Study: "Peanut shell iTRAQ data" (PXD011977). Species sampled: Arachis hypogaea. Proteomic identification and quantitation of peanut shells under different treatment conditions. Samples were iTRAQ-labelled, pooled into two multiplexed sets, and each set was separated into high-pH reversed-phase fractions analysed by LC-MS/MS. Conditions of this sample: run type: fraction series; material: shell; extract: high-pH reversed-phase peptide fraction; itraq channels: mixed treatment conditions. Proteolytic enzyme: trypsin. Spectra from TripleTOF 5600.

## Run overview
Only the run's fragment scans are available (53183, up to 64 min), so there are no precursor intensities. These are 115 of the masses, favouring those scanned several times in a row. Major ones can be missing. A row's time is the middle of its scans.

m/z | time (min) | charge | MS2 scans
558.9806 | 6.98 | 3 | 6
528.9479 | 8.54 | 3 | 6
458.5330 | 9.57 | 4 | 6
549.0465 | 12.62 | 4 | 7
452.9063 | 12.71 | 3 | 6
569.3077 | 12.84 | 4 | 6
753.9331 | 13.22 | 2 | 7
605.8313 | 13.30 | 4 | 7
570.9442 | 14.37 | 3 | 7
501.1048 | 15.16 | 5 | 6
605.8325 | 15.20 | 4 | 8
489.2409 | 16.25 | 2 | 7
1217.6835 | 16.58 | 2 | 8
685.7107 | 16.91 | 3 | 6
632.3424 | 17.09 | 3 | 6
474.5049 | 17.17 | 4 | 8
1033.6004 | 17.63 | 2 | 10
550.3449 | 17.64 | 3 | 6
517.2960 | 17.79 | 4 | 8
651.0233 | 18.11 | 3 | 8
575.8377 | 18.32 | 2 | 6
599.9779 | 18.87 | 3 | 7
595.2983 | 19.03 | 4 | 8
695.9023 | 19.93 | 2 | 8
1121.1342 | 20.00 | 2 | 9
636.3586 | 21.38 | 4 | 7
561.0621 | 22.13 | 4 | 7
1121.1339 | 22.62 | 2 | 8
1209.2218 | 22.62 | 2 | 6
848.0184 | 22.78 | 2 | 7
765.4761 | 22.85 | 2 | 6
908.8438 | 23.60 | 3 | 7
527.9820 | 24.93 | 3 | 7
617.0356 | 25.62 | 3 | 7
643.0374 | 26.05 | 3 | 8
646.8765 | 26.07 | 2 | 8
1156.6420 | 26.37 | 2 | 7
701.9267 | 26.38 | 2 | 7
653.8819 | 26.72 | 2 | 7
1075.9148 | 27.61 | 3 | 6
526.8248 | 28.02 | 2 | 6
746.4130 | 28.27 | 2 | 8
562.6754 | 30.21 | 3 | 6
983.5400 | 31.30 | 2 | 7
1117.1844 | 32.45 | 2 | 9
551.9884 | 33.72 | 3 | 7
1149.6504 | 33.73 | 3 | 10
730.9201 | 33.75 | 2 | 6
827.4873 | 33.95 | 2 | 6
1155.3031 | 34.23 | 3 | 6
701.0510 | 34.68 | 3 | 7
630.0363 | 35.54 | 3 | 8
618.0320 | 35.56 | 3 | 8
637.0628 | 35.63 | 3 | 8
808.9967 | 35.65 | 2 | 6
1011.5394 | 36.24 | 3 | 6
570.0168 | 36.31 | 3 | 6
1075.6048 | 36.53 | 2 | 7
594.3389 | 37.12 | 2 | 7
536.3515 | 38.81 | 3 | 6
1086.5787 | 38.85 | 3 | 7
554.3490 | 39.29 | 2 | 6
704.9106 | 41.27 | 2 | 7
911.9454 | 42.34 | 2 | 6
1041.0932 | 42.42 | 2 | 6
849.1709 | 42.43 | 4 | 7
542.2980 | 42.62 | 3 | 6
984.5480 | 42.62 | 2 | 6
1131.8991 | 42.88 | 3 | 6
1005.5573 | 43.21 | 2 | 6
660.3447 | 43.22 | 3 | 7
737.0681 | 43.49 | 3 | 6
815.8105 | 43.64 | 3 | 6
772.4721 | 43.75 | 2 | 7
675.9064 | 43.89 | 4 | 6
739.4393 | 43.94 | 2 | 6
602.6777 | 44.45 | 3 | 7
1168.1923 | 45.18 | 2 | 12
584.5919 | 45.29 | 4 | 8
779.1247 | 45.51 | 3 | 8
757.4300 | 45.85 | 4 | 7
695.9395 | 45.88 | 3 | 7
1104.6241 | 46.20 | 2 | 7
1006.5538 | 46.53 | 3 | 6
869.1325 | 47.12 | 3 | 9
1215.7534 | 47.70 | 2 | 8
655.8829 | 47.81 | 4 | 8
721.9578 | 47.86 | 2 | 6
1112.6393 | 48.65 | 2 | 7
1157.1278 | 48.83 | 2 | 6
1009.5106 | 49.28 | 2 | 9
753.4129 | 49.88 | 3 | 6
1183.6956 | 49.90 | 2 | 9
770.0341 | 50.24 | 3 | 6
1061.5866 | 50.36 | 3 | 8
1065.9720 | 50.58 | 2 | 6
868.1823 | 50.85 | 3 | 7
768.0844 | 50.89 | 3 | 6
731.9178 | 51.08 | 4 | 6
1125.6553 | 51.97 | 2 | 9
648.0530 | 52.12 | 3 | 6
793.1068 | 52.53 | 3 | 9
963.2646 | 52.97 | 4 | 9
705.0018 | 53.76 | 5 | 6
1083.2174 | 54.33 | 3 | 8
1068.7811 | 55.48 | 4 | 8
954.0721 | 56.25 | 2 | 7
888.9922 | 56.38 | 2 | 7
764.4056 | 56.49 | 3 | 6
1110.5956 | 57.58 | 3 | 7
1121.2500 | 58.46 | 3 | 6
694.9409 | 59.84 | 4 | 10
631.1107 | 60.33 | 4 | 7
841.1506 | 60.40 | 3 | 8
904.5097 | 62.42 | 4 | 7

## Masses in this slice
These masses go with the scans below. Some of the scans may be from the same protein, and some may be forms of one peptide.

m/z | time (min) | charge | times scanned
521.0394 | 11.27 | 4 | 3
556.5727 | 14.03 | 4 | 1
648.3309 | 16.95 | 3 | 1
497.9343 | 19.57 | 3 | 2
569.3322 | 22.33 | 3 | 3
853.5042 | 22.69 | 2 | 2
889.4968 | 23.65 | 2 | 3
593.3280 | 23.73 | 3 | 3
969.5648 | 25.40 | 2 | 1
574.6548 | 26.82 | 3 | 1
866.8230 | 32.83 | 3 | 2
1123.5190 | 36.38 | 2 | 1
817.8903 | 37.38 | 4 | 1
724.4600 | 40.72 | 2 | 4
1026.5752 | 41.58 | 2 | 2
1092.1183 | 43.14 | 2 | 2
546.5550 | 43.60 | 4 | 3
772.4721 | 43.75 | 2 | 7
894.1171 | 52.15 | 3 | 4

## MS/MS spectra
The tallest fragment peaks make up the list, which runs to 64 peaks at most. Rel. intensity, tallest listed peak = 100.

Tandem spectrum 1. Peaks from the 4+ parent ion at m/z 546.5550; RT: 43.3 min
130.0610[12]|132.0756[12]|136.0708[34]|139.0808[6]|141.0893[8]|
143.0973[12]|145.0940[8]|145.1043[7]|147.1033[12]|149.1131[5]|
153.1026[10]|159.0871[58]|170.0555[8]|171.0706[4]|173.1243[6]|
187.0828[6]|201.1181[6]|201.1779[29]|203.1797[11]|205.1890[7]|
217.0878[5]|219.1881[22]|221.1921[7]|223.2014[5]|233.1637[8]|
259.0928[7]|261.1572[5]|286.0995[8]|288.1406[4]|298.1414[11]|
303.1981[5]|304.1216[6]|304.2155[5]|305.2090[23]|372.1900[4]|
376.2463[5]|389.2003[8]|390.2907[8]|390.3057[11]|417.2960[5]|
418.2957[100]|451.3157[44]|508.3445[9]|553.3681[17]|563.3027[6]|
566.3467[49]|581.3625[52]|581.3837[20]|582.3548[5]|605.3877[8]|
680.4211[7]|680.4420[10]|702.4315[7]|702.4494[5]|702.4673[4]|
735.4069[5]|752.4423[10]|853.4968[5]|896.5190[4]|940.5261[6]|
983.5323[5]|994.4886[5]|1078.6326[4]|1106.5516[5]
Explained peaks:
  451.3157 y1
  566.3467 y2
  418.2957 b1
  581.3625 b2
  680.4211 b3
  896.5190 b5
  983.5323 b6
  735.4069 y3-NH3
  390.3057 a1
  553.3681 a2
Assignment: [iTRAQ8plex]-LYVTN[Deamidated]SLFSTWDK[iTRAQ8plex] (confidence 0.95)
Protein: Methanethiol oxidase (Ahy_B04g069106, A0A444ZBQ0)

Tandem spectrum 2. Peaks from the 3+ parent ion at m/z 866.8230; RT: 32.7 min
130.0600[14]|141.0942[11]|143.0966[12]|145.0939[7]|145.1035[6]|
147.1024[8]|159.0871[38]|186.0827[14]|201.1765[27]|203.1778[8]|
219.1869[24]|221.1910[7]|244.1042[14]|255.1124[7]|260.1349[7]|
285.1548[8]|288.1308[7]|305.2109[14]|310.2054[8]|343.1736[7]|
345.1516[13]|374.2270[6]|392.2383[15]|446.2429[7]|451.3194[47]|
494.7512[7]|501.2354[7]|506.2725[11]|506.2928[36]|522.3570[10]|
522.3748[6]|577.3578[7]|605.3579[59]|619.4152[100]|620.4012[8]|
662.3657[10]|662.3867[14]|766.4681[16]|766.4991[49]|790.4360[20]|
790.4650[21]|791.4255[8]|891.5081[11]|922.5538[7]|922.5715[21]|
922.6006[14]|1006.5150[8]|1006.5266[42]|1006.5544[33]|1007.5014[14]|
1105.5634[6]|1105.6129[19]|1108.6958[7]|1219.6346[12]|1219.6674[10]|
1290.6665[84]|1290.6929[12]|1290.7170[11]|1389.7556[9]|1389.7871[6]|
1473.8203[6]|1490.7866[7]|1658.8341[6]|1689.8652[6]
Explained peaks:
  451.3194 y1
  522.3570 y2
  619.4152 y3
  310.2054 y3++
  766.4681 y4
  922.5715 y6
  392.2383 b1
  506.2928 b2
  605.3579 b3
  662.3867 b4
  790.4360 b5
  1006.5150 b7
  1105.5634 b8
  1219.6346 b9
  1290.6665 b10
  1490.7866 b12
  1658.8341 b13-H2O
  577.3578 a3
  285.1548 int. VGQ
Assignment: [iTRAQ8plex]-SNVGQTDVNAVTWGVFPAK[iTRAQ8plex] (confidence 0.99)
Protein: Methylenetetrahydrofolate reductase (Ahy_A01g003736, A0A445ETR1)

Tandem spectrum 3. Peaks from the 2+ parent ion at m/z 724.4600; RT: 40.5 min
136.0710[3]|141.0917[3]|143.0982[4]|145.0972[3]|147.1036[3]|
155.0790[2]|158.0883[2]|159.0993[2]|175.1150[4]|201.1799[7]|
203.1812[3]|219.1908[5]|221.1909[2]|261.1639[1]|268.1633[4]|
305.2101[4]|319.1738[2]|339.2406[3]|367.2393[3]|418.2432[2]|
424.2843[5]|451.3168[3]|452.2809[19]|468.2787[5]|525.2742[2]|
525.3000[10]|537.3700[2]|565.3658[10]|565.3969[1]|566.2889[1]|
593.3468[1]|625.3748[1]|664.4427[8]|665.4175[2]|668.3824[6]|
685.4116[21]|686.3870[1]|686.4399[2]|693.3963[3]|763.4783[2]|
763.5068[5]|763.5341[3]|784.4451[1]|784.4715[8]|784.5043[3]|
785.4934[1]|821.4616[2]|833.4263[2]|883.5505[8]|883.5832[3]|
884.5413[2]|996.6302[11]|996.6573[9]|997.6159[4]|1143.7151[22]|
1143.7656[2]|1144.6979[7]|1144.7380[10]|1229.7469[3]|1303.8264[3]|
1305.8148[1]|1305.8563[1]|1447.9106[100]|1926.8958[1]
Explained peaks:
  319.1738 y3
  418.2432 y4
  685.4116 y7
  784.4715 y8
  883.5505 y9
  996.6302 y10
  452.2809 b1
  565.3658 b2
  664.4427 b3
  763.5068 b4
  668.3824 y7-NH3
  424.2843 a1
  537.3700 a2
  1447.9106 precursor
  367.2393 int. VPGL
Assignment: [iTRAQ8plex]-FLVVPGLVSGR (confidence 0.99)
Protein: Methanethiol oxidase (Ahy_B04g069106, A0A444ZBQ0)

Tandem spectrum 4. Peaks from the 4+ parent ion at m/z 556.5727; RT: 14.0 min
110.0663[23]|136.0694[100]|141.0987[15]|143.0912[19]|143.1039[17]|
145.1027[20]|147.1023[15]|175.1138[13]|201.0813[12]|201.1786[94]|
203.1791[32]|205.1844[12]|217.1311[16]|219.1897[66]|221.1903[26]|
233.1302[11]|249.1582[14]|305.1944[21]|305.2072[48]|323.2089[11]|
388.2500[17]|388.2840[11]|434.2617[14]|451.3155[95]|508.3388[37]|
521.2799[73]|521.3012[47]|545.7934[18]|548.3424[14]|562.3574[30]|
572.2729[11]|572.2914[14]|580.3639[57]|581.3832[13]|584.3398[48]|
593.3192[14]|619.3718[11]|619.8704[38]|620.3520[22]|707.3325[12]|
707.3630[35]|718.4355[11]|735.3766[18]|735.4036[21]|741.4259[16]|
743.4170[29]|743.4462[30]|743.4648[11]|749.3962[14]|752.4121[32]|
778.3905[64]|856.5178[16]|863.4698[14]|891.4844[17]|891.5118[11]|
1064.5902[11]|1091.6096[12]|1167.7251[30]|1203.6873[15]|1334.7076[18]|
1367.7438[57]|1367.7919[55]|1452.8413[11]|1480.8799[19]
Explained peaks:
  451.3155 y1
  580.3639 y2
  743.4170 y3
  856.5178 y4
  521.2799 b2
  620.3520 b3
  735.3766 b4
  584.3398 b5++
  619.8704 b6++
  1367.7438 b7
  562.3574 y2-H2O
  619.3718 int. DK[iTRAQ8plex]A
  718.4355 int. VDK[iTRAQ8plex]A
Assignment: [iTRAQ8plex]-TDVDK[iTRAQ8plex]AELYEK[iTRAQ8plex] (confidence 0.99)
Protein: Signal recognition particle subunit SRP72 (Ahy_B03g061843, A0A444ZS70)

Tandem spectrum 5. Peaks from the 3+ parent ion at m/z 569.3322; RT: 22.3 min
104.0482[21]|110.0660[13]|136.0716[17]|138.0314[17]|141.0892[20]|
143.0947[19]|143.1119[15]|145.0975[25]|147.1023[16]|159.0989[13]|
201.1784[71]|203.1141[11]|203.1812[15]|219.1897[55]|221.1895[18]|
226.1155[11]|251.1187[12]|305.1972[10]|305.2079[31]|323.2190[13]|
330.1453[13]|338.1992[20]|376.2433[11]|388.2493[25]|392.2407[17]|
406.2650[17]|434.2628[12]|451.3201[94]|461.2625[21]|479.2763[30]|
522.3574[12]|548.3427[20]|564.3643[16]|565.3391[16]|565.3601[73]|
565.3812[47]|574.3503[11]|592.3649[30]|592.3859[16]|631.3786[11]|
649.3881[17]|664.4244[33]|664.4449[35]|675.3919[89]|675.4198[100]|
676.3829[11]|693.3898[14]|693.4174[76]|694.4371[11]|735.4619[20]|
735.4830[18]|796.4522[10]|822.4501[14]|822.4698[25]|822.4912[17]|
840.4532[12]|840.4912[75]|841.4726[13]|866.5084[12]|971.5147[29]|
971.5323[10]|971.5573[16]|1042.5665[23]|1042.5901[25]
Explained peaks:
  451.3201 y1
  565.3601 y2
  664.4244 y3
  735.4619 y4
  866.5084 y5
  392.2407 b1
  479.2763 b2
  592.3649 b3
  693.4174 b4
  840.4912 b5
  971.5147 b6
  1042.5665 b7
  548.3427 y2-NH3
  461.2625 b2-H2O
  574.3503 b3-H2O
  675.3919 b4-H2O
  822.4698 b5-H2O
  564.3643 a3
Assignment: [iTRAQ8plex]-SSLTFMAVNK[iTRAQ8plex] (confidence 0.99)
Protein: Methylenetetrahydrofolate reductase (Ahy_A01g003736, A0A445ETR1)

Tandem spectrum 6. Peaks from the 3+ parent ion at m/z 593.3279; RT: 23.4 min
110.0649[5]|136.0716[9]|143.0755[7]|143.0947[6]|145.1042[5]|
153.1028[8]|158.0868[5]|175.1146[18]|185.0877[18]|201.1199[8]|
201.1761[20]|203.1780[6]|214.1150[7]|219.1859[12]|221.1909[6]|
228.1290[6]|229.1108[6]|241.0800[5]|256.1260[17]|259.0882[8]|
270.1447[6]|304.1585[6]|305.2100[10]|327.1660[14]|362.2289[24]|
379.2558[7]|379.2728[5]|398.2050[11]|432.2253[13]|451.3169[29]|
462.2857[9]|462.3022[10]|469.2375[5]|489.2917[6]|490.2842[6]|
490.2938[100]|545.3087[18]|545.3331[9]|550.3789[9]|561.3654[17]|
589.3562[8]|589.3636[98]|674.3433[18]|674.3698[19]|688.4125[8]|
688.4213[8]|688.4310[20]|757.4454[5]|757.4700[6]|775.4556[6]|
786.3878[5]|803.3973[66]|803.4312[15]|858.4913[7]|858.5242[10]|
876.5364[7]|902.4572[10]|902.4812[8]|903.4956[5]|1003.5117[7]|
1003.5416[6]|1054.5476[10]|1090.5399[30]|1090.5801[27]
Explained peaks:
  304.1585 y2
  432.2253 y3
  545.3087 y4
  674.3433 y5
  803.3973 y6
  902.4572 y7
  1003.5117 y8
  1090.5399 y9
  362.2289 b1
  490.2938 b2
  589.3636 b3
  688.4310 b4
  775.4556 b5
  757.4454 b5-H2O
  858.4913 b6-H2O
  462.3022 a2
  561.3654 a3
Assignment: [iTRAQ8plex]-GQVVSTVEEIQER (confidence 0.99)
Protein: t-SNARE coiled-coil homology domain-containing protein (Ahy_B08g093737, A0A444Y6V3)

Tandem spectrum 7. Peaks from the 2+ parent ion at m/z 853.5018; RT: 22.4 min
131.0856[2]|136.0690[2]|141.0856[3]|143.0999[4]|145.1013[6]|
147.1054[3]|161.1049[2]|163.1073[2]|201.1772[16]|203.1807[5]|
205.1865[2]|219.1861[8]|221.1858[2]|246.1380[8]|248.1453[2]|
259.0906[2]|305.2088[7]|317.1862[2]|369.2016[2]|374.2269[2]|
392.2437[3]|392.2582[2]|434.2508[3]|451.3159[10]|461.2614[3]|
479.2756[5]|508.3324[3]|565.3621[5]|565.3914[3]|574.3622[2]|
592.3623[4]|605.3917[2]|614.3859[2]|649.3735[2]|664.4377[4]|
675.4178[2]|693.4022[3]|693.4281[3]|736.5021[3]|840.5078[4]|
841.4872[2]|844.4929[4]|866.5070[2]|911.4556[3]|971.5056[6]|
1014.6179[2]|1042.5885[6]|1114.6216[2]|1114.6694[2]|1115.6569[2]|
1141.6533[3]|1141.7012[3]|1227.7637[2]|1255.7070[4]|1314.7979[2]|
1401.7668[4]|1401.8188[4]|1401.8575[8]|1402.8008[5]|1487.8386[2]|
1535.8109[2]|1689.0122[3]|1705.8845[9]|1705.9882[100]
Same neutral mass as scan 5, in a different charge state and at about the same time. The peaks in common include that scan's b2, b3, b4, b6, y1, y2, y3 and y5.
Explained peaks:
  451.3159 y1
  565.3621 y2
  664.4377 y3
  866.5070 y5
  1114.6216 y7
  392.2437 b1
  479.2756 b2
  592.3623 b3
  693.4022 b4
  971.5056 b6
  461.2614 b2-H2O
  844.4929 precursor-H2O++
Assignment: [iTRAQ8plex]-SSLTFMAVNK[iTRAQ8plex] (confidence 0.99)
Protein: Methylenetetrahydrofolate reductase (Ahy_A01g003736, A0A445ETR1)

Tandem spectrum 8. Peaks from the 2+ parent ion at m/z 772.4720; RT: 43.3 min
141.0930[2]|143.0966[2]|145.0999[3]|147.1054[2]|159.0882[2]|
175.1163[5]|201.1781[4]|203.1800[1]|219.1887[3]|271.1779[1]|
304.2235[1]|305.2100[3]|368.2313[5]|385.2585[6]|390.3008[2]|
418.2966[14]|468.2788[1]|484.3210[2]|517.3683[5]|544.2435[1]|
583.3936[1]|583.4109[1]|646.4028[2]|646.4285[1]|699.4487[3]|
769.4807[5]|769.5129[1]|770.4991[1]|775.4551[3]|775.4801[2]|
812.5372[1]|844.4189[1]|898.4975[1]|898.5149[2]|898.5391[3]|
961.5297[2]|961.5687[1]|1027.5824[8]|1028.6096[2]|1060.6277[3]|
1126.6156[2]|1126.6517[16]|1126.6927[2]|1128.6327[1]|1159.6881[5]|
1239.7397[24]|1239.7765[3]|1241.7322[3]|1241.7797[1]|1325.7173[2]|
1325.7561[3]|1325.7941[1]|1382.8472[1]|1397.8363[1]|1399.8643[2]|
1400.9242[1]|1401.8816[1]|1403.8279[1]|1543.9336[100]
Explained peaks:
  175.1163 y1
  385.2585 y3
  484.3210 y4
  583.3936 y5
  769.4807 y6
  898.5149 y7
  1126.6156 y9
  418.2966 b1
  517.3683 b2
  646.4028 b3
  775.4551 b4
  961.5297 b5
  1159.6881 b7
  271.1779 y2-NH3
  368.2313 y3-NH3
  390.3008 a1
  544.2435 int. VEEW
  305.2100 intact tag
Assignment: [iTRAQ8plex]-LVEEWVVPLR (confidence 0.99)
Protein: Methylenetetrahydrofolate reductase (Ahy_A01g003736, A0A445ETR1)

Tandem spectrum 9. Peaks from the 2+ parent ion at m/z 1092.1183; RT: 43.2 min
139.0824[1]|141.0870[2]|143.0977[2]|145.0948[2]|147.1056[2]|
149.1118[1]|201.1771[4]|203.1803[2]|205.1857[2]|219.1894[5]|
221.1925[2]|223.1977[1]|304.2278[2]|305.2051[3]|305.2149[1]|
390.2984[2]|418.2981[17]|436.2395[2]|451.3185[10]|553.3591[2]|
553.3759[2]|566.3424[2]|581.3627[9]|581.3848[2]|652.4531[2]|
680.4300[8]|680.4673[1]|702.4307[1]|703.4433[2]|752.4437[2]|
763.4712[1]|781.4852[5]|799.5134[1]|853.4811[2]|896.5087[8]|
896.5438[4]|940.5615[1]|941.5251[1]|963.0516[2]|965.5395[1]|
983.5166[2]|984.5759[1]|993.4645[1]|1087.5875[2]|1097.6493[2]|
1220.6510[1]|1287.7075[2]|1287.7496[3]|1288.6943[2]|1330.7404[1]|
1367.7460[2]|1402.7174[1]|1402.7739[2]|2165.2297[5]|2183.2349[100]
The same neutral mass as scan 1, in a different charge state and at about the same time. Shared peaks include scan 1's b1, b2, b3, b5, b6, y1 and y2.
Explained peaks:
  451.3185 y1
  566.3424 y2
  853.4811 y4
  1087.5875 y6
  1287.7075 y8
  1402.7174 y9
  418.2981 b1
  581.3627 b2
  680.4300 b3
  781.4852 b4
  896.5087 b5
  983.5166 b6
  1330.7404 b9
  763.4712 b4-H2O
  965.5395 b6-H2O
  390.2984 a1
  553.3591 a2
  305.2149 intact tag
Assignment: [iTRAQ8plex]-LYVTN[Deamidated]SLFSTWDK[iTRAQ8plex] (confidence 0.99)
Protein: Methanethiol oxidase (Ahy_B04g069106, A0A444ZBQ0)

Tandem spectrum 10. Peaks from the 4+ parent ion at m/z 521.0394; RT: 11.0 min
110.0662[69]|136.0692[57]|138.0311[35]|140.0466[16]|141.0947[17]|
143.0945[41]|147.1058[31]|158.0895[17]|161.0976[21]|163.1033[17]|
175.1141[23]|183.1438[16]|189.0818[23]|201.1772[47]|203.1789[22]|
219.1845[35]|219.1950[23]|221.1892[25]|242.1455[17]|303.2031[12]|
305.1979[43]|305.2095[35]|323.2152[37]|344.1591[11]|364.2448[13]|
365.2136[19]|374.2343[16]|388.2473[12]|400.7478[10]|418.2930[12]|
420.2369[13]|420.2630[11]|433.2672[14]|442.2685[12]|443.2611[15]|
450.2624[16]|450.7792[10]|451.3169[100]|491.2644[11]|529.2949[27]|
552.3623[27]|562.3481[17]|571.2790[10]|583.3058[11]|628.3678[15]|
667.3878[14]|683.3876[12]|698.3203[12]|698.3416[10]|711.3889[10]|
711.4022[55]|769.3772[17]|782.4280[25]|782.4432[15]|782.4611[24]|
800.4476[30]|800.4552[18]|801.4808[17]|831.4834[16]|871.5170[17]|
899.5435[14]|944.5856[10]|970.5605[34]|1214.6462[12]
Explained peaks:
  451.3169 y1
  552.3623 y2
  667.3878 y3
  782.4280 y4
  442.2685 b1
  529.2949 b2
  628.3678 b3
  365.2136 b4++
  800.4552 b5
  450.2624 b6++
  970.5605 b7
  583.3058 y8-NH3++
  711.4022 b4-H2O
  782.4432 b5-H2O
  305.2095 intact tag
Assignment: [iTRAQ8plex]-HSVTAVALSEDDTK[iTRAQ8plex] (confidence 0.99)
Protein: Uncharacterized protein (Ahy_A04g020860, A0A445DJ09)

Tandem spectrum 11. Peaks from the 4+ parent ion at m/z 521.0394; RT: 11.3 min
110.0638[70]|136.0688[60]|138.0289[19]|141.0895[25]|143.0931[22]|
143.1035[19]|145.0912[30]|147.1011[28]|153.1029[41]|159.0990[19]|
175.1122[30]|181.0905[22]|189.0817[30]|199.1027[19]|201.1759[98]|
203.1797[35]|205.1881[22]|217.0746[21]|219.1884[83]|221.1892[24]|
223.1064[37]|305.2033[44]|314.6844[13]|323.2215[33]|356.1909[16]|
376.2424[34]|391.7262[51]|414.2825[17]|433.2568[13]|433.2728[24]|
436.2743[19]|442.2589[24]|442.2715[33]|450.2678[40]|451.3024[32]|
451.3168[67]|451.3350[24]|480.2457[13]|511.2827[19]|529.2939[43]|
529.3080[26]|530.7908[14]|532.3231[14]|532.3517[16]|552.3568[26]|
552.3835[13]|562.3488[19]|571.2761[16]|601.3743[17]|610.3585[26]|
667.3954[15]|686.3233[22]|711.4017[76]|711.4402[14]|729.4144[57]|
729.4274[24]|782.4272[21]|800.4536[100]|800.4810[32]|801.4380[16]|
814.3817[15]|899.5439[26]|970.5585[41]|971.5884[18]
Same precursor as scan 10 and at about the same time. The peaks in common include scan 10's b2, b5, b6++, b7, y1, y2, y3 and y4.
Explained peaks:
  451.3168 y1
  552.3568 y2
  667.3954 y3
  782.4272 y4
  442.2715 b1
  529.3080 b2
  314.6844 b3++
  729.4144 b4
  800.4536 b5
  450.2678 b6++
  970.5585 b7
  610.3585 b3-H2O
  711.4017 b4-H2O
  391.7262 b5-H2O++
  414.2825 a1
Assignment: [iTRAQ8plex]-HSVTAVALSEDDTK[iTRAQ8plex] (confidence 0.99)
Protein: Uncharacterized protein (Ahy_A04g020860, A0A445DJ09)

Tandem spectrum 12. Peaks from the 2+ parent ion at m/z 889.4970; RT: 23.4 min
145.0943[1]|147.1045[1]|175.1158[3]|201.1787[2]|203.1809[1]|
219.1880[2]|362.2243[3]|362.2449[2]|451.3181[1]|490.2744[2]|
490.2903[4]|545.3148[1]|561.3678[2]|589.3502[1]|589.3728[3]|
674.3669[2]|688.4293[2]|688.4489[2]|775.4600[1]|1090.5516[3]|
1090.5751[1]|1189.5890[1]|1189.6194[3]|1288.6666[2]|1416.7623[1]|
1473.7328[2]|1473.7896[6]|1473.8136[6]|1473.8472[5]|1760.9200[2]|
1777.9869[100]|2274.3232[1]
Same neutral mass as scan 6, in a different charge state and at about the same time. Recurring here: that scan's b2, b3, b4, b5, y4 and y9.
Explained peaks:
  175.1158 y1
  545.3148 y4
  1090.5516 y9
  1189.6194 y10
  1288.6666 y11
  490.2903 b2
  589.3502 b3
  688.4293 b4
  775.4600 b5
  561.3678 a3
Assignment: [iTRAQ8plex]-GQVVSTVEEIQER (confidence 0.90)
Protein: t-SNARE coiled-coil homology domain-containing protein (Ahy_B08g093737, A0A444Y6V3)

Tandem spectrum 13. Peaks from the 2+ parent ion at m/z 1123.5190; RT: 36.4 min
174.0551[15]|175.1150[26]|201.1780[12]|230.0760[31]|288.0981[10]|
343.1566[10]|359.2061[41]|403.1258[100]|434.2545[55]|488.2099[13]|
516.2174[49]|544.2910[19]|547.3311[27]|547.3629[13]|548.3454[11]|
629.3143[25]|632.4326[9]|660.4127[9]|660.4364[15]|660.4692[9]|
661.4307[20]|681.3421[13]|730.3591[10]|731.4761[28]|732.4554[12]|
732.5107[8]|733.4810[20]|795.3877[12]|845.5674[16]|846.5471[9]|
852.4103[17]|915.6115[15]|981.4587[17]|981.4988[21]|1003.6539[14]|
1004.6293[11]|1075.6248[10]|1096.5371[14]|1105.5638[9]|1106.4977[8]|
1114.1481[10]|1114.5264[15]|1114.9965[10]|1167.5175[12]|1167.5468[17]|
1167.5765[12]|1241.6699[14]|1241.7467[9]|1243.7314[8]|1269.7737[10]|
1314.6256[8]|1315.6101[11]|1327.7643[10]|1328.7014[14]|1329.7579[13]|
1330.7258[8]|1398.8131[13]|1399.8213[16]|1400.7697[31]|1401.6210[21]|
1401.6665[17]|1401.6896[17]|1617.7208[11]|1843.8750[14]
Explained peaks:
  359.2061 y3
  544.2910 y5
  681.3421 y6
  795.3877 y7
  852.4103 y8
  981.4587 y9
  1167.5175 y11
  1401.6210 y13
  1617.7208 y15
  1843.8750 y17
  174.0551 b1
  288.0981 b2
  403.1258 b3
  516.2174 b4
  1114.9965 precursor-NH3++
Assignment: [Acetyl]-MNDLLTDSFADEGNHGQPSR (confidence 0.99)
Protein: t-SNARE coiled-coil homology domain-containing protein (Ahy_B08g093737, A0A444Y6V3)

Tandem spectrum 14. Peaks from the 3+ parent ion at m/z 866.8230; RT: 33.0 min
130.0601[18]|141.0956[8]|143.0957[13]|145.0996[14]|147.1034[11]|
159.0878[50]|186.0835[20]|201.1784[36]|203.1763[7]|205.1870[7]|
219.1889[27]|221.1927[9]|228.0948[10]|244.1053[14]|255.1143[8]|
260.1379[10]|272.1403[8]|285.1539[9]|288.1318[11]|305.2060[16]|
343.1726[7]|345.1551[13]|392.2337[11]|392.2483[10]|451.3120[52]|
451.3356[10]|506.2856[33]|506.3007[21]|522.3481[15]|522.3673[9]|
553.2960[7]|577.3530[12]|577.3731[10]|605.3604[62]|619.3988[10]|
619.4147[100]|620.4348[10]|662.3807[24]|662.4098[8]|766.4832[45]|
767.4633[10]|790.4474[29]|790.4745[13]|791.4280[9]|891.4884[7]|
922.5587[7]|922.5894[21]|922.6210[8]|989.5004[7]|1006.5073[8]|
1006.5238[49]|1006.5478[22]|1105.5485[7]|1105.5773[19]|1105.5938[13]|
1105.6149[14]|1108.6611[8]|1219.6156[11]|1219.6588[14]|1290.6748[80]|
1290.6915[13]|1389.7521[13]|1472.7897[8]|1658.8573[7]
The same precursor as scan 2 and at about the same time. Shared peaks include that scan's b8, b9, b10, y1, y2, y3, y4 and y6.
Explained peaks:
  451.3120 y1
  522.3481 y2
  619.4147 y3
  766.4832 y4
  922.5587 y6
  1108.6611 y7
  392.2483 b1
  506.2856 b2
  605.3604 b3
  662.3807 b4
  790.4474 b5
  891.4884 b6
  1006.5073 b7
  1105.5773 b8
  1219.6156 b9
  1290.6748 b10
  1389.7521 b11
  989.5004 b7-NH3
  1472.7897 b12-H2O
  1658.8573 b13-H2O
  577.3530 a3
  345.1551 int. TWG
Assignment: [iTRAQ8plex]-SNVGQTDVNAVTWGVFPAK[iTRAQ8plex] (confidence 0.99)
Protein: Methylenetetrahydrofolate reductase (Ahy_A01g003736, A0A445ETR1)

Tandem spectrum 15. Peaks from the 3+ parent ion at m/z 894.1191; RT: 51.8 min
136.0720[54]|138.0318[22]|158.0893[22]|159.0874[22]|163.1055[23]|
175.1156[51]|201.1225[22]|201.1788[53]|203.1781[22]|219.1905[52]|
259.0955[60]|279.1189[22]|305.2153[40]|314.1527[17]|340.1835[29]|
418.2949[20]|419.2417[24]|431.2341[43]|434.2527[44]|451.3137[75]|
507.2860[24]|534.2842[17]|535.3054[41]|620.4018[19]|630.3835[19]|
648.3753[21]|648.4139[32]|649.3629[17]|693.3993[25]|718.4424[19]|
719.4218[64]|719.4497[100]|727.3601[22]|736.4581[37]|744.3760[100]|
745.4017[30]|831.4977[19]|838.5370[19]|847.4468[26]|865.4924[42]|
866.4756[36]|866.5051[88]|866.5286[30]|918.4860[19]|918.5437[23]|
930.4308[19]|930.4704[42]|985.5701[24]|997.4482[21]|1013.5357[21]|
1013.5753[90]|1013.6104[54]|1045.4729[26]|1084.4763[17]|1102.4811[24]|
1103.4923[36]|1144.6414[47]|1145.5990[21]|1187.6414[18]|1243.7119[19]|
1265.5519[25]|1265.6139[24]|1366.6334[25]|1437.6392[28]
Explained peaks:
  175.1156 y1
  431.2341 y4
  744.3760 y7
  930.4308 y9
  1045.4729 y10
  1102.4811 y11
  1265.5519 y12
  1437.6392 y14
  434.2527 b1
  535.3054 b2
  648.3753 b3
  719.4218 b4
  866.5051 b5
  1013.5753 b6
  158.0893 y1-NH3
  1084.4763 y11-H2O
  630.3835 b3-H2O
  620.4018 a3
  985.5701 a6
  305.2153 intact tag
Assignment: [iTRAQ8plex]-ETLAFFMVATYGDGEPTDNAAR (confidence 0.99)
Protein: NADPH--cytochrome P450 reductase (Ahy_A07g033371, A0A445C920)

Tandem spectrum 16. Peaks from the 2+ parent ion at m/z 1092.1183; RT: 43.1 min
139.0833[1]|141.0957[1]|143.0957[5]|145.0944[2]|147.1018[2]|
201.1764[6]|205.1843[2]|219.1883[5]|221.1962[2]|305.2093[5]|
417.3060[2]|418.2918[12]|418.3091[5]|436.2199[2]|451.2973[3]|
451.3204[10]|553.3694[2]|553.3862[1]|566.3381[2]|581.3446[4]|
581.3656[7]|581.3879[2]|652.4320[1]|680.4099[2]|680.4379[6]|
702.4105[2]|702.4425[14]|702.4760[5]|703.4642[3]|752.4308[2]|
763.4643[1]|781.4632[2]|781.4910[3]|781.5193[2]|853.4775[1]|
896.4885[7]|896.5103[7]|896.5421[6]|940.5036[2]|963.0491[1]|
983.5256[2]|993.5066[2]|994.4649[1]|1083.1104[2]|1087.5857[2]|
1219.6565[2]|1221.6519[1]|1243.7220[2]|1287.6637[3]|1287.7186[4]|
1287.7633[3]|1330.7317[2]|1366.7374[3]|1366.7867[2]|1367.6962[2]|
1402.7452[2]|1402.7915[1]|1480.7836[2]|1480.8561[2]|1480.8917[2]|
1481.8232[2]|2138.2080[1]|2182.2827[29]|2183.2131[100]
Same precursor as scan 9 and at about the same time. The peaks in common include scan 9's b5, b6, b9, y1, y2, y4, y6 and y9.
Explained peaks:
  451.3204 y1
  566.3381 y2
  752.4308 y3
  853.4775 y4
  940.5036 y5
  1087.5857 y6
  1287.6637 y8
  1402.7452 y9
  418.2918 b1
  581.3656 b2
  680.4379 b3
  781.4632 b4
  896.5103 b5
  983.5256 b6
  1330.7317 b9
  763.4643 b4-H2O
  553.3694 a2
  652.4320 a3
  1083.1104 precursor-H2O++
Assignment: [iTRAQ8plex]-LYVTN[Deamidated]SLFSTWDK[iTRAQ8plex] (confidence 0.99)
Protein: Methanethiol oxidase (Ahy_B04g069106, A0A444ZBQ0)

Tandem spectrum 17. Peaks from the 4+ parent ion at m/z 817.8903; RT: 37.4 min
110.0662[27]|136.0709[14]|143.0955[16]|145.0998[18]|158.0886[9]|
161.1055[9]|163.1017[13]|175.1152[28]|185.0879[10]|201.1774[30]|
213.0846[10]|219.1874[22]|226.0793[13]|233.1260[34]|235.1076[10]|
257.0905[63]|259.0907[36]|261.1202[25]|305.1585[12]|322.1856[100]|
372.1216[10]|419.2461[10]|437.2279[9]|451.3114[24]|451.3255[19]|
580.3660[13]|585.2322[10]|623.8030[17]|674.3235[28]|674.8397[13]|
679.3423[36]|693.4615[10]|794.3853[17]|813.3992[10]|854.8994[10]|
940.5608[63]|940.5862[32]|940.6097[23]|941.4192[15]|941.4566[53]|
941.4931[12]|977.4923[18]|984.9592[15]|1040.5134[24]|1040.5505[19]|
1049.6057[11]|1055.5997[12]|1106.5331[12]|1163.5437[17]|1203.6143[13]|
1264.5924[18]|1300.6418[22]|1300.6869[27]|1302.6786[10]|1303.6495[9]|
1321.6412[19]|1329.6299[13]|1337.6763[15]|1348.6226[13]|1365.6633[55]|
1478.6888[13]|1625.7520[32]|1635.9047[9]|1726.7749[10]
Explained peaks:
  322.1856 y2
  679.3423 y5
  794.3853 y6
  941.4192 y7
  1040.5134 y8
  1300.6418 y10
  977.4923 b5
  1106.5331 b6
  1163.5437 b7
  1264.5924 b8
  1365.6633 b9
  1625.7520 b11
  1726.7749 b12
  984.9592 b14++
  305.1585 y2-NH3
  813.3992 y13-H2O++
  623.8030 b8-H2O++
  1348.6226 b9-NH3
  674.3235 b9-H2O++
  1478.6888 b10-H2O
  854.8994 b12-H2O++
Assignment: [iTRAQ8plex]-EREEEEGTTMETQNPYVFDIEDFR (confidence 0.99)
Protein: Cupin type-1 domain-containing protein (Ahy_A06g026466, A0A445CKJ3)

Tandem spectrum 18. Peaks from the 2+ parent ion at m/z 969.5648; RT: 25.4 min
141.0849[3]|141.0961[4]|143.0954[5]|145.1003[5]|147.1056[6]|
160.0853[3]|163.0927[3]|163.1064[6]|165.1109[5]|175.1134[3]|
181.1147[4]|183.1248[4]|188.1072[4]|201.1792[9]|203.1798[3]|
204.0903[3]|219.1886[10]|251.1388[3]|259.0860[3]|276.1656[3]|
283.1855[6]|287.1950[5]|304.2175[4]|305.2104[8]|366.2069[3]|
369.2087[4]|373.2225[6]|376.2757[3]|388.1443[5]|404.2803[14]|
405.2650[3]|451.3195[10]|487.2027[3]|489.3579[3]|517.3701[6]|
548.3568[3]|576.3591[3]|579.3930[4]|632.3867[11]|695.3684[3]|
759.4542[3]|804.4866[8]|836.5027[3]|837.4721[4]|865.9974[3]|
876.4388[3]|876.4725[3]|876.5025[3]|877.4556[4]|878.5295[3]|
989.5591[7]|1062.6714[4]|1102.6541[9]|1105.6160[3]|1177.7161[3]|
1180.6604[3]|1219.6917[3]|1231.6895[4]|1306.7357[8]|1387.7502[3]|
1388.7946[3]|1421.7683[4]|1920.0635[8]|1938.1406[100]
Explained peaks:
  451.3195 y1
  579.3930 y3
  836.5027 y5
  1062.6714 y7
  1306.7357 y9
  1421.7683 y10
  404.2803 b1
  517.3701 b2
  876.4725 b5
  989.5591 b6
  1102.6541 b7
  1231.6895 b8
Assignment: [iTRAQ8plex]-VLDEDLIEQGAK[iTRAQ8plex] (confidence 0.99)
Protein: NADPH--cytochrome P450 reductase (Ahy_A07g033371, A0A445C920)

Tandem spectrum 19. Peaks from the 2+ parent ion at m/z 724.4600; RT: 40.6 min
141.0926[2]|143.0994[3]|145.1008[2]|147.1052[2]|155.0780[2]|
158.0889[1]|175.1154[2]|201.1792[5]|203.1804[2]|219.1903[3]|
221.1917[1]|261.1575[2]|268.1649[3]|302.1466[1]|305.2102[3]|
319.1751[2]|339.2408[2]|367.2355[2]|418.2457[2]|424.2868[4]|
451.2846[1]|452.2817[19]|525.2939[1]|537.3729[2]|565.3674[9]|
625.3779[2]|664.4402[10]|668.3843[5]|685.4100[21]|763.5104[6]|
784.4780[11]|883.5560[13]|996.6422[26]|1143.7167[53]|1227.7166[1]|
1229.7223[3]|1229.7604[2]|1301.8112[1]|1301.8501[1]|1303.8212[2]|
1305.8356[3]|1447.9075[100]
The same precursor as scan 3 and at about the same time. The peaks in common include that scan's b3, b4, y3, y4, y7, y8, y9 and y10.
Explained peaks:
  319.1751 y3
  418.2457 y4
  685.4100 y7
  784.4780 y8
  883.5560 y9
  996.6422 y10
  452.2817 b1
  565.3674 b2
  664.4402 b3
  763.5104 b4
  302.1466 y3-NH3
  668.3843 y7-NH3
  424.2868 a1
  537.3729 a2
  1447.9075 precursor
  367.2355 int. VPGL
Assignment: [iTRAQ8plex]-FLVVPGLVSGR (confidence 0.99)
Protein: Methanethiol oxidase (Ahy_B04g069106, A0A444ZBQ0)

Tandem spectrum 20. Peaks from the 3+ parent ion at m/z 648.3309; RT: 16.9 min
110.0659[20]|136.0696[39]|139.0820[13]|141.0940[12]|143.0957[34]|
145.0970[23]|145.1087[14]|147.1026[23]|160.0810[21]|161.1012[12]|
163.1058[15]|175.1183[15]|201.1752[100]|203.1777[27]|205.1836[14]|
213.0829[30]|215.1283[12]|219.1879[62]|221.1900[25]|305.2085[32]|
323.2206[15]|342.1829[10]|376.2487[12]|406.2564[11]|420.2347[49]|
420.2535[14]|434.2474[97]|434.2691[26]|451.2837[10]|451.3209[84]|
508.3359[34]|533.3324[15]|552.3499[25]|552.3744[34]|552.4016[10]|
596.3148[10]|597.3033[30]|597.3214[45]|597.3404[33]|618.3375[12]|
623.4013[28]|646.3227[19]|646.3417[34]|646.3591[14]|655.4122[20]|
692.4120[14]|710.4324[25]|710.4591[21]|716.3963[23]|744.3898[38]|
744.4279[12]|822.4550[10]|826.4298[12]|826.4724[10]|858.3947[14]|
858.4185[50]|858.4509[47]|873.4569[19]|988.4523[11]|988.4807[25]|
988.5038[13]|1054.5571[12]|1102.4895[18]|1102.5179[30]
Explained peaks:
  451.3209 y1
  552.3744 y2
  623.4013 y3
  710.4324 y4
  434.2474 b1
  597.3214 b2
  744.3898 b3
  988.4523 b5
  1102.4895 b6
  692.4120 y4-H2O
  406.2564 a1
  716.3963 a3
Assignment: [iTRAQ8plex]-EYFEDNMSATK[iTRAQ8plex] (confidence 0.99)
Protein: Protein SLOW GREEN 1 (Ahy_A06g026085, A0A445CJE1)

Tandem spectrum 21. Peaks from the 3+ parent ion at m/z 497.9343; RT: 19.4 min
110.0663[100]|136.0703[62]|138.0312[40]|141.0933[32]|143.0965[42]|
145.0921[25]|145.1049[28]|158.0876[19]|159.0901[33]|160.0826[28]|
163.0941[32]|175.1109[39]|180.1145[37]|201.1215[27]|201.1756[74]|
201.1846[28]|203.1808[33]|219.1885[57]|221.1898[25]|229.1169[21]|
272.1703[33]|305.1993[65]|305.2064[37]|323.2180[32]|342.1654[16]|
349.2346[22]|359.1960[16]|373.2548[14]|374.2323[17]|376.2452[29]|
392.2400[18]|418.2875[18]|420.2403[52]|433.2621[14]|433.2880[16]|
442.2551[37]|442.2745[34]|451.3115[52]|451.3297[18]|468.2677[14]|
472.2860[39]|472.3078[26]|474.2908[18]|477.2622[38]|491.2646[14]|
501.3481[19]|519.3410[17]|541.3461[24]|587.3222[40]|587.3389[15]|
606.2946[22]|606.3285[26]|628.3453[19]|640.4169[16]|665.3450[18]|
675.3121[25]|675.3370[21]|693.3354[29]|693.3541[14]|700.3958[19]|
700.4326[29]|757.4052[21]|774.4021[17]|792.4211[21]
Explained peaks:
  272.1703 y2
  472.2860 y4
  587.3222 y5
  700.3958 y6
  420.2403 b1
  477.2622 b2
  606.2946 b3
  693.3354 b4
  675.3370 b4-H2O
  774.4021 b5-H2O
  392.2400 a1
Assignment: [iTRAQ8plex]-DGESVLDLSPR (confidence 0.99)
Protein: Malic enzyme (Ahy_A03g014492, A0A445DXU1)

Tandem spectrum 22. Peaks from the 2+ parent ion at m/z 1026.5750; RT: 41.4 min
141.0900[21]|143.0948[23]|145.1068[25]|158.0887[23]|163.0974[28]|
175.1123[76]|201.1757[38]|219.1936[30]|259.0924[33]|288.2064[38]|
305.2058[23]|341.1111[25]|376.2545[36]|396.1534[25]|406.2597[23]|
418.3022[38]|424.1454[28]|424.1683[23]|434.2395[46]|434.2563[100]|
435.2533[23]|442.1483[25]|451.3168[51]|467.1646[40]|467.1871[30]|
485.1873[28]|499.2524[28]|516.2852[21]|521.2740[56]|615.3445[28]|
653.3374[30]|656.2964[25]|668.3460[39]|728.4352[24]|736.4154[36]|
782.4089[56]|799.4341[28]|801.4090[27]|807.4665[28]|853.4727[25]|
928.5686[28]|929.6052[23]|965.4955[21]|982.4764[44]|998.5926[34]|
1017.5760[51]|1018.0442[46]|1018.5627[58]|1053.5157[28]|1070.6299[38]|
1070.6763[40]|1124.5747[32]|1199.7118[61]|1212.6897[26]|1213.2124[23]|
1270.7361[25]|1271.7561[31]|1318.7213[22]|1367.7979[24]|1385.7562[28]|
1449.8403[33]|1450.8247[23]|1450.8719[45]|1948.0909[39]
Explained peaks:
  288.2064 y2
  516.2852 y4
  728.4352 y6
  928.5686 y8
  1070.6299 y10
  1270.7361 y12
  434.2563 b1
  668.3460 b3
  782.4089 b4
  982.4764 b6
  1053.5157 b7
  1124.5747 b8
  499.2524 y4-NH3
  801.4090 y15-NH3++
  406.2597 a1
  1018.0442 precursor-NH3++
Assignment: [iTRAQ8plex]-ESFNAEAASLLVNNLR (confidence 0.99)
Protein: Aldehyde dehydrogenase (Ahy_A07g035083, A0A445CDC1)

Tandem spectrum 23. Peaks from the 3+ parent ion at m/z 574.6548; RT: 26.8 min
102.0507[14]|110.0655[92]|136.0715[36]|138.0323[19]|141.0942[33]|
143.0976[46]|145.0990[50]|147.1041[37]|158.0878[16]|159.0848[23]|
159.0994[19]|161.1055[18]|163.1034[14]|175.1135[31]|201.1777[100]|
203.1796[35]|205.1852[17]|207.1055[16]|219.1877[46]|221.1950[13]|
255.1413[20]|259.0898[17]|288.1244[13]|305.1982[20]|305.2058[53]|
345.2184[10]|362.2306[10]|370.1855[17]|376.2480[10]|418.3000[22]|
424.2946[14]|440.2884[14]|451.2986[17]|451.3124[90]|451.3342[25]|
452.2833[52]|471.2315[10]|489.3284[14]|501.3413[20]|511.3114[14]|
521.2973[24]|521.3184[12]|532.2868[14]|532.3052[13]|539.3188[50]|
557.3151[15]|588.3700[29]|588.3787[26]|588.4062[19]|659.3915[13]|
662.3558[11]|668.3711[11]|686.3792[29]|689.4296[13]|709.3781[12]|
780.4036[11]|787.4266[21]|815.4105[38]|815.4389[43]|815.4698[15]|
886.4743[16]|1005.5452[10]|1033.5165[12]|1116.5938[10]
Explained peaks:
  451.3124 y1
  588.3787 y2
  689.4296 y3
  345.2184 y3++
  452.2833 b1
  539.3188 b2
  686.3792 b3
  815.4105 b4
  886.4743 b5
  1033.5165 b6
  521.2973 b2-H2O
  668.3711 b3-H2O
  424.2946 a1
  511.3114 a2
  787.4266 a4
  1005.5452 a6
Assignment: [iTRAQ8plex]-FSFEAFTHK[iTRAQ8plex] (confidence 0.99)
Protein: a variant or close relative of Aldehyde dehydrogenase (Ahy_A07g035083, A0A445CDC1)

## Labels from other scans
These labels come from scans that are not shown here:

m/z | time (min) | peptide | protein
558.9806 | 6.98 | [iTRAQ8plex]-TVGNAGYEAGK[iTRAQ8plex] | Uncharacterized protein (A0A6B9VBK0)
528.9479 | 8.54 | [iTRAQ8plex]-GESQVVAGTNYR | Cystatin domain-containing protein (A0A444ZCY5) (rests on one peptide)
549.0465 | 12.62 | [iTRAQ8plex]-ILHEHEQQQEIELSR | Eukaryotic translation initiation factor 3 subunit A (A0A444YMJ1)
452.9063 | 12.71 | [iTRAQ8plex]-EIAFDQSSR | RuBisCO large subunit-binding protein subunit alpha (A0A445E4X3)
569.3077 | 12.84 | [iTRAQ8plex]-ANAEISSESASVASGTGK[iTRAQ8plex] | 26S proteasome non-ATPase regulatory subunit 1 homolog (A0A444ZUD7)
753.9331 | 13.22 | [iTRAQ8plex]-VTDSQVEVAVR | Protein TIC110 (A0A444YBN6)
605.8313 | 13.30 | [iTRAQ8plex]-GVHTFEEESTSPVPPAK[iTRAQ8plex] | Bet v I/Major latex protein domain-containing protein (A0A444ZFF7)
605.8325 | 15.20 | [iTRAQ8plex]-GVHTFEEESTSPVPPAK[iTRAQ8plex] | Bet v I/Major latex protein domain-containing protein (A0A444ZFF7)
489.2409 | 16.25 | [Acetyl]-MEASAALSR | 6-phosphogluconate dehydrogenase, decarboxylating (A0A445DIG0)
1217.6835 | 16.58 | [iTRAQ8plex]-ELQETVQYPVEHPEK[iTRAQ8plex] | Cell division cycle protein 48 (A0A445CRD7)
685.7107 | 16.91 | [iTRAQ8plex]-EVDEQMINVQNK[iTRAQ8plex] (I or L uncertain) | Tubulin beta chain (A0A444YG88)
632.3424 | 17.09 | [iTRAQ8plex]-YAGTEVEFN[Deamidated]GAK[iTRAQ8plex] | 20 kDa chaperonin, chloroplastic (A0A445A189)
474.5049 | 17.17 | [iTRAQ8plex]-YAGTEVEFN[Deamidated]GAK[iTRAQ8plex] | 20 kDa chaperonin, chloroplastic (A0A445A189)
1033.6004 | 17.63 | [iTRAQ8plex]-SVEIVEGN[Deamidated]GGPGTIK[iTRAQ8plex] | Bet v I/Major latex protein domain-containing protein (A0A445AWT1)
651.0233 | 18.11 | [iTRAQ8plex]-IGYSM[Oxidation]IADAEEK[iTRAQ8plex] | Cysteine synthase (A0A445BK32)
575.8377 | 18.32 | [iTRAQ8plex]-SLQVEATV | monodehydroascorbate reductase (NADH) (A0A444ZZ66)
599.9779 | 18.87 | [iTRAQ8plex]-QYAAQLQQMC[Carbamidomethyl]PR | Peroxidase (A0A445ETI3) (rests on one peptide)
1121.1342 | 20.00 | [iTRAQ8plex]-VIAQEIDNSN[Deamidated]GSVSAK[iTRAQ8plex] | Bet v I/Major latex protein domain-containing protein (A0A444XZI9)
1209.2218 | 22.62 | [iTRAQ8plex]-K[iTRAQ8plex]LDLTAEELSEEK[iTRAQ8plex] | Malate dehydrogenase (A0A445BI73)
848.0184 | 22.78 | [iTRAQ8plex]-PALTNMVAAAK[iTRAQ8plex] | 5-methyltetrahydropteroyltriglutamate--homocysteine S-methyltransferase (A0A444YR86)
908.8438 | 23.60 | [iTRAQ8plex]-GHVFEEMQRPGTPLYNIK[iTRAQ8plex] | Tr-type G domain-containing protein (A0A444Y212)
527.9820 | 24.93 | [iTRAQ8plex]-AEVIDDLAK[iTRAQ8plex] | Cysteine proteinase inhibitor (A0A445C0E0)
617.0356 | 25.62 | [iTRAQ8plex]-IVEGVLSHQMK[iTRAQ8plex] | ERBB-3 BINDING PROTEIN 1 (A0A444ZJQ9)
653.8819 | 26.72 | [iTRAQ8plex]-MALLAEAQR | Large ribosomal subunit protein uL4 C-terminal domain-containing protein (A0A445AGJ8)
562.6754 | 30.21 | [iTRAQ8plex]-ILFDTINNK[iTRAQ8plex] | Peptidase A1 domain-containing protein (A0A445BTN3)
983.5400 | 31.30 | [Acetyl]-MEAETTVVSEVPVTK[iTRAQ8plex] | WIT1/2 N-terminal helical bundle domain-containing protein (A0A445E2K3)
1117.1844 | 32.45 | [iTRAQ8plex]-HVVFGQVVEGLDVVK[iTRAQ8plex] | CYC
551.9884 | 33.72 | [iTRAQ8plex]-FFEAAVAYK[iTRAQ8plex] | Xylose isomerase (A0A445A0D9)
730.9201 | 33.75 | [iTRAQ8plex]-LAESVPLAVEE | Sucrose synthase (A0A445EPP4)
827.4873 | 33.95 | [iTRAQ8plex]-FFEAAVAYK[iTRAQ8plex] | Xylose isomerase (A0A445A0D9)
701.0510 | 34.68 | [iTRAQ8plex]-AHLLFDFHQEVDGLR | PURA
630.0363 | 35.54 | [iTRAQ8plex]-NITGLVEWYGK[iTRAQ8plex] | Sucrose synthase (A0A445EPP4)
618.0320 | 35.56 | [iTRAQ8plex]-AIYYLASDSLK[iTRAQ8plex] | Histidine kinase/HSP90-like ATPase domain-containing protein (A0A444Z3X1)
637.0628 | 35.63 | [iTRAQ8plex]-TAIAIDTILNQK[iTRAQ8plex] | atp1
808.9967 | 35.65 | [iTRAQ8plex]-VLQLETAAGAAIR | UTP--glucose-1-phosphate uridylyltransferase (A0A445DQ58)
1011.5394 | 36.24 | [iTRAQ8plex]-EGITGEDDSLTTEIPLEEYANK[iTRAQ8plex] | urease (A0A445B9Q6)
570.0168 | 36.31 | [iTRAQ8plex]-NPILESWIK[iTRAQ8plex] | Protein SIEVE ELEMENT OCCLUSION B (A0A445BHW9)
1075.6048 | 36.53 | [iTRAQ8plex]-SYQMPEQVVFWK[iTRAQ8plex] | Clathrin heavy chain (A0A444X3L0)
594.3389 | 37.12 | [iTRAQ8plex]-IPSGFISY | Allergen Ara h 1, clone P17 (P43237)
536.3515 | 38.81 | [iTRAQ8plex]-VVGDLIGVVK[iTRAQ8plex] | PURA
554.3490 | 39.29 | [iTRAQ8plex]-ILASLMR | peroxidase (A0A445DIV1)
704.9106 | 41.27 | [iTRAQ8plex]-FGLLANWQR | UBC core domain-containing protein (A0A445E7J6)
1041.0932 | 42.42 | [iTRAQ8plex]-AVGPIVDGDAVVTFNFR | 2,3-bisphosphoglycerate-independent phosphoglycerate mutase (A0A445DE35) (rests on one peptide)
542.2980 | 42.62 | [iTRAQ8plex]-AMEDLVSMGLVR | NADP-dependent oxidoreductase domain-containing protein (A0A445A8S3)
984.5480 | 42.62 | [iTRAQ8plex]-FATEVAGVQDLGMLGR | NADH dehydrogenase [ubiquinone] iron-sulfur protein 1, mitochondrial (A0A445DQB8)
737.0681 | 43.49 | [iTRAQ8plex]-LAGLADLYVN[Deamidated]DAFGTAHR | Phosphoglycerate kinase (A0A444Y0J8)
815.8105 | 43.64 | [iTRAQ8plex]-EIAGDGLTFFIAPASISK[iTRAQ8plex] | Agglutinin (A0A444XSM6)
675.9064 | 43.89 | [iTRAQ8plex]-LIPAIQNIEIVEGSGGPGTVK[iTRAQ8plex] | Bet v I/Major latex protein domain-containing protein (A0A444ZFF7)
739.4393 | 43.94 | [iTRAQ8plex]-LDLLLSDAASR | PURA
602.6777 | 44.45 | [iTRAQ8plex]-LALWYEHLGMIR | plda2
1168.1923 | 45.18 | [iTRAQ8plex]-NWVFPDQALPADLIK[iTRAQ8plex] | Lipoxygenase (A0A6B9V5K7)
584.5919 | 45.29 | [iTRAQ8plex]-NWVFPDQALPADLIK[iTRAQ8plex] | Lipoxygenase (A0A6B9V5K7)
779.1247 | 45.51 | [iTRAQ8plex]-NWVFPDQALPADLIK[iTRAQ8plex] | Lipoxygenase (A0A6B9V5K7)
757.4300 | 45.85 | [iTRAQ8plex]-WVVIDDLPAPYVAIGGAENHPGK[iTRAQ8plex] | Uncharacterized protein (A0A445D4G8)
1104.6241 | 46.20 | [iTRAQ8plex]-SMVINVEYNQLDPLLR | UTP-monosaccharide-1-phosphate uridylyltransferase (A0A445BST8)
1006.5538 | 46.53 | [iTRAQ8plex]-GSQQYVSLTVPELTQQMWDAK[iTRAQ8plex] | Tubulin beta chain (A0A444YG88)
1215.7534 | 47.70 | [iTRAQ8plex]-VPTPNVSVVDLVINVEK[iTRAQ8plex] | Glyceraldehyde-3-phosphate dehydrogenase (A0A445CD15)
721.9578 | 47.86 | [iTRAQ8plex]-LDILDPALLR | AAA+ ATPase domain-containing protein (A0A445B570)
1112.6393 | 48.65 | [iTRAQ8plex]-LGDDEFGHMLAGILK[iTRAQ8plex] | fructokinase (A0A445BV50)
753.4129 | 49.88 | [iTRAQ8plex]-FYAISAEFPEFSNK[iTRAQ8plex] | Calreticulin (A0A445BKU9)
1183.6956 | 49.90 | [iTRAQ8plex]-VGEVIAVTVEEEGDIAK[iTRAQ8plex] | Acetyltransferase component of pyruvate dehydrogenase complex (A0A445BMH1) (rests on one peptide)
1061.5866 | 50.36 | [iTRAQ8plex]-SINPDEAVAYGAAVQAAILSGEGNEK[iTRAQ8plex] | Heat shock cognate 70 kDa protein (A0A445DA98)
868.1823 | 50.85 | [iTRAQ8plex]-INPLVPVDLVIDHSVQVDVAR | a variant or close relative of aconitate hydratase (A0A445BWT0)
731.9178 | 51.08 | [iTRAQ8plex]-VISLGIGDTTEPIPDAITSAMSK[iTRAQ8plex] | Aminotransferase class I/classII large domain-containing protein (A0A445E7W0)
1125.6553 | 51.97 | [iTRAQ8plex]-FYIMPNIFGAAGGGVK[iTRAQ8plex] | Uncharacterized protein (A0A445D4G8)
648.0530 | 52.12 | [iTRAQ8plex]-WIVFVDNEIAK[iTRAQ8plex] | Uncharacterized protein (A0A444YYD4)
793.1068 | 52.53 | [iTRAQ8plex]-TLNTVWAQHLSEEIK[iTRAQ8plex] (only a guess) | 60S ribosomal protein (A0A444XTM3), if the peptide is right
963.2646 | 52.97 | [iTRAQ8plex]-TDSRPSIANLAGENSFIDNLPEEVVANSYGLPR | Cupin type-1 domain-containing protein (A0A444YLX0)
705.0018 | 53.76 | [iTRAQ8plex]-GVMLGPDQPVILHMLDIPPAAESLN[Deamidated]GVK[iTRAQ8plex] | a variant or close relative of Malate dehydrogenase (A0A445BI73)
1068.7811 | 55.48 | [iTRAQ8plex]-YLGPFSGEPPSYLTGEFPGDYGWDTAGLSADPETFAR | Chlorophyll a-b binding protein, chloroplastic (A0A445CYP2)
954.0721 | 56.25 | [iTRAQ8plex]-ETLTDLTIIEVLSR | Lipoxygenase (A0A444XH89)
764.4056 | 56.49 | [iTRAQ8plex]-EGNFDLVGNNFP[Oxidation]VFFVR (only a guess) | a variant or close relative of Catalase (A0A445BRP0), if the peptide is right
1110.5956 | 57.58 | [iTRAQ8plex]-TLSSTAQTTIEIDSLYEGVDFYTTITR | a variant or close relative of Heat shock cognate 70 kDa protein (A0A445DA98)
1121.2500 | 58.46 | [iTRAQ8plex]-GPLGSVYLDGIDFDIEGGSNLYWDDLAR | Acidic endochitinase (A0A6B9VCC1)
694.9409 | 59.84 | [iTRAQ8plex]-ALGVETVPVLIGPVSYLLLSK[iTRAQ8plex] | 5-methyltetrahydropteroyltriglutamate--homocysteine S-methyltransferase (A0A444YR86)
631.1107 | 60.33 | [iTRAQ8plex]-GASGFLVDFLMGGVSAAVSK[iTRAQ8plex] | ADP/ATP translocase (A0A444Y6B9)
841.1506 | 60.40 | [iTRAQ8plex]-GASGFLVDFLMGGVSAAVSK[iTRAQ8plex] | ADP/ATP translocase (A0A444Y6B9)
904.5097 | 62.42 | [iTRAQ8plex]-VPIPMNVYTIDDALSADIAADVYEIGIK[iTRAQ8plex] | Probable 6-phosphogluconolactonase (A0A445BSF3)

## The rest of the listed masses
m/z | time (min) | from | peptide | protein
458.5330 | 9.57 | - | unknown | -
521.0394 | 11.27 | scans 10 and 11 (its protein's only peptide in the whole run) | [iTRAQ8plex]-HSVTAVALSEDDTK[iTRAQ8plex] | Uncharacterized protein (A0A445DJ09) (rests on one peptide)
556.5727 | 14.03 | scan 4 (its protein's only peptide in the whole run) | [iTRAQ8plex]-TDVDK[iTRAQ8plex]AELYEK[iTRAQ8plex] | Signal recognition particle subunit SRP72 (A0A444ZS70) (rests on one peptide)
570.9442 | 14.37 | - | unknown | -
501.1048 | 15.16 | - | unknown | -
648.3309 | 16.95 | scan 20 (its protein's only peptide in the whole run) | [iTRAQ8plex]-EYFEDNMSATK[iTRAQ8plex] | Protein SLOW GREEN 1 (A0A445CJE1) (rests on one peptide)
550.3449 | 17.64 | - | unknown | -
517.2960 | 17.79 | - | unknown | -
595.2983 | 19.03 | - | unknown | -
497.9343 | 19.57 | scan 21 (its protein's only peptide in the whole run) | [iTRAQ8plex]-DGESVLDLSPR | Malic enzyme (A0A445DXU1) (rests on one peptide)
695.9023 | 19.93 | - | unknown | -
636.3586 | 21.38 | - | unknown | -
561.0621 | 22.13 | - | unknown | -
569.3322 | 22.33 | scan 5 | [iTRAQ8plex]-SSLTFMAVNK[iTRAQ8plex] | Methylenetetrahydrofolate reductase (A0A445ETR1)
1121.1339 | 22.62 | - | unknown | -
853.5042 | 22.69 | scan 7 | [iTRAQ8plex]-SSLTFMAVNK[iTRAQ8plex] | Methylenetetrahydrofolate reductase (A0A445ETR1)
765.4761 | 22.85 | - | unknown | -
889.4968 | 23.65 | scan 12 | [iTRAQ8plex]-GQVVSTVEEIQER | t-SNARE coiled-coil homology domain-containing protein (A0A444Y6V3)
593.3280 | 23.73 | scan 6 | [iTRAQ8plex]-GQVVSTVEEIQER | t-SNARE coiled-coil homology domain-containing protein (A0A444Y6V3)
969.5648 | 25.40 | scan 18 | [iTRAQ8plex]-VLDEDLIEQGAK[iTRAQ8plex] | NADPH--cytochrome P450 reductase (A0A445C920)
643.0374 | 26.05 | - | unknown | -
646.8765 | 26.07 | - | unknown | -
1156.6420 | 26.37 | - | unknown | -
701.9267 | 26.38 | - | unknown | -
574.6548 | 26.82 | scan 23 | [iTRAQ8plex]-FSFEAFTHK[iTRAQ8plex] | a variant or close relative of Aldehyde dehydrogenase (A0A445CDC1)
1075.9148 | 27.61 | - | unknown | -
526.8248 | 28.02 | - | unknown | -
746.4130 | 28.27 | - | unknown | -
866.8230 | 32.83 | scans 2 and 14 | [iTRAQ8plex]-SNVGQTDVNAVTWGVFPAK[iTRAQ8plex] | Methylenetetrahydrofolate reductase (A0A445ETR1)
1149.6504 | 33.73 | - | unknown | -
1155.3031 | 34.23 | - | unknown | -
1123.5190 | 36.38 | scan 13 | [Acetyl]-MNDLLTDSFADEGNHGQPSR | t-SNARE coiled-coil homology domain-containing protein (A0A444Y6V3)
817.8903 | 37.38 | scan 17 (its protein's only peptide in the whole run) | [iTRAQ8plex]-EREEEEGTTMETQNPYVFDIEDFR | Cupin type-1 domain-containing protein (A0A445CKJ3) (rests on one peptide)
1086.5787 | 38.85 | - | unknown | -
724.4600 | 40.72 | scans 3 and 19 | [iTRAQ8plex]-FLVVPGLVSGR | Methanethiol oxidase (A0A444ZBQ0)
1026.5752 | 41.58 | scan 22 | [iTRAQ8plex]-ESFNAEAASLLVNNLR | Aldehyde dehydrogenase (A0A445CDC1)
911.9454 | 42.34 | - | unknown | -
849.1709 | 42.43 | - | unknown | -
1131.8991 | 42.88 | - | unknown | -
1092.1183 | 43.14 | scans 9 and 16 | [iTRAQ8plex]-LYVTN[Deamidated]SLFSTWDK[iTRAQ8plex] | Methanethiol oxidase (A0A444ZBQ0)
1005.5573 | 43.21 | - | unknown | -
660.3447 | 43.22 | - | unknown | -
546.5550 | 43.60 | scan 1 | [iTRAQ8plex]-LYVTN[Deamidated]SLFSTWDK[iTRAQ8plex] | Methanethiol oxidase (A0A444ZBQ0)
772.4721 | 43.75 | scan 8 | [iTRAQ8plex]-LVEEWVVPLR | Methylenetetrahydrofolate reductase (A0A445ETR1)
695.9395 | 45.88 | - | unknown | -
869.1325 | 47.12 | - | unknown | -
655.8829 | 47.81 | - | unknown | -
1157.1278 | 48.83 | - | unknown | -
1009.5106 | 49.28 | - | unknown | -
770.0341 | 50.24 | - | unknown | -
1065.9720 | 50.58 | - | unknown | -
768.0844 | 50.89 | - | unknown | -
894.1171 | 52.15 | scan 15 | [iTRAQ8plex]-ETLAFFMVATYGDGEPTDNAAR | NADPH--cytochrome P450 reductase (A0A445C920)
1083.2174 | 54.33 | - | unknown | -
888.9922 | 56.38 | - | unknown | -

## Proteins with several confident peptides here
- Scans 1, 3, 9, 16 and 19: 2 peptides of Methanethiol oxidase (Ahy_B04g069106, A0A444ZBQ0). These scans cover residues 99-109 and 425-437 of its 498 residues.
- Scans 2, 5, 7, 8 and 14: 3 peptides of Methylenetetrahydrofolate reductase (Ahy_A01g003736, A0A445ETR1). These scans cover residues 382-391, 492-501 and 507-525 of its 596 residues.
- Scans 6, 12 and 13: 2 peptides of t-SNARE coiled-coil homology domain-containing protein (Ahy_B08g093737, A0A444Y6V3). These scans cover residues 1-20 and 203-215 of its 358 residues.
- Scans 15 and 18: 2 peptides of NADPH--cytochrome P450 reductase (Ahy_A07g033371, A0A445C920). These scans cover residues 272-293 and 333-344 of its 822 residues.
- Scans 22 and 23: 2 peptides of Aldehyde dehydrogenase (Ahy_A07g035083, A0A445CDC1) or of its close relatives.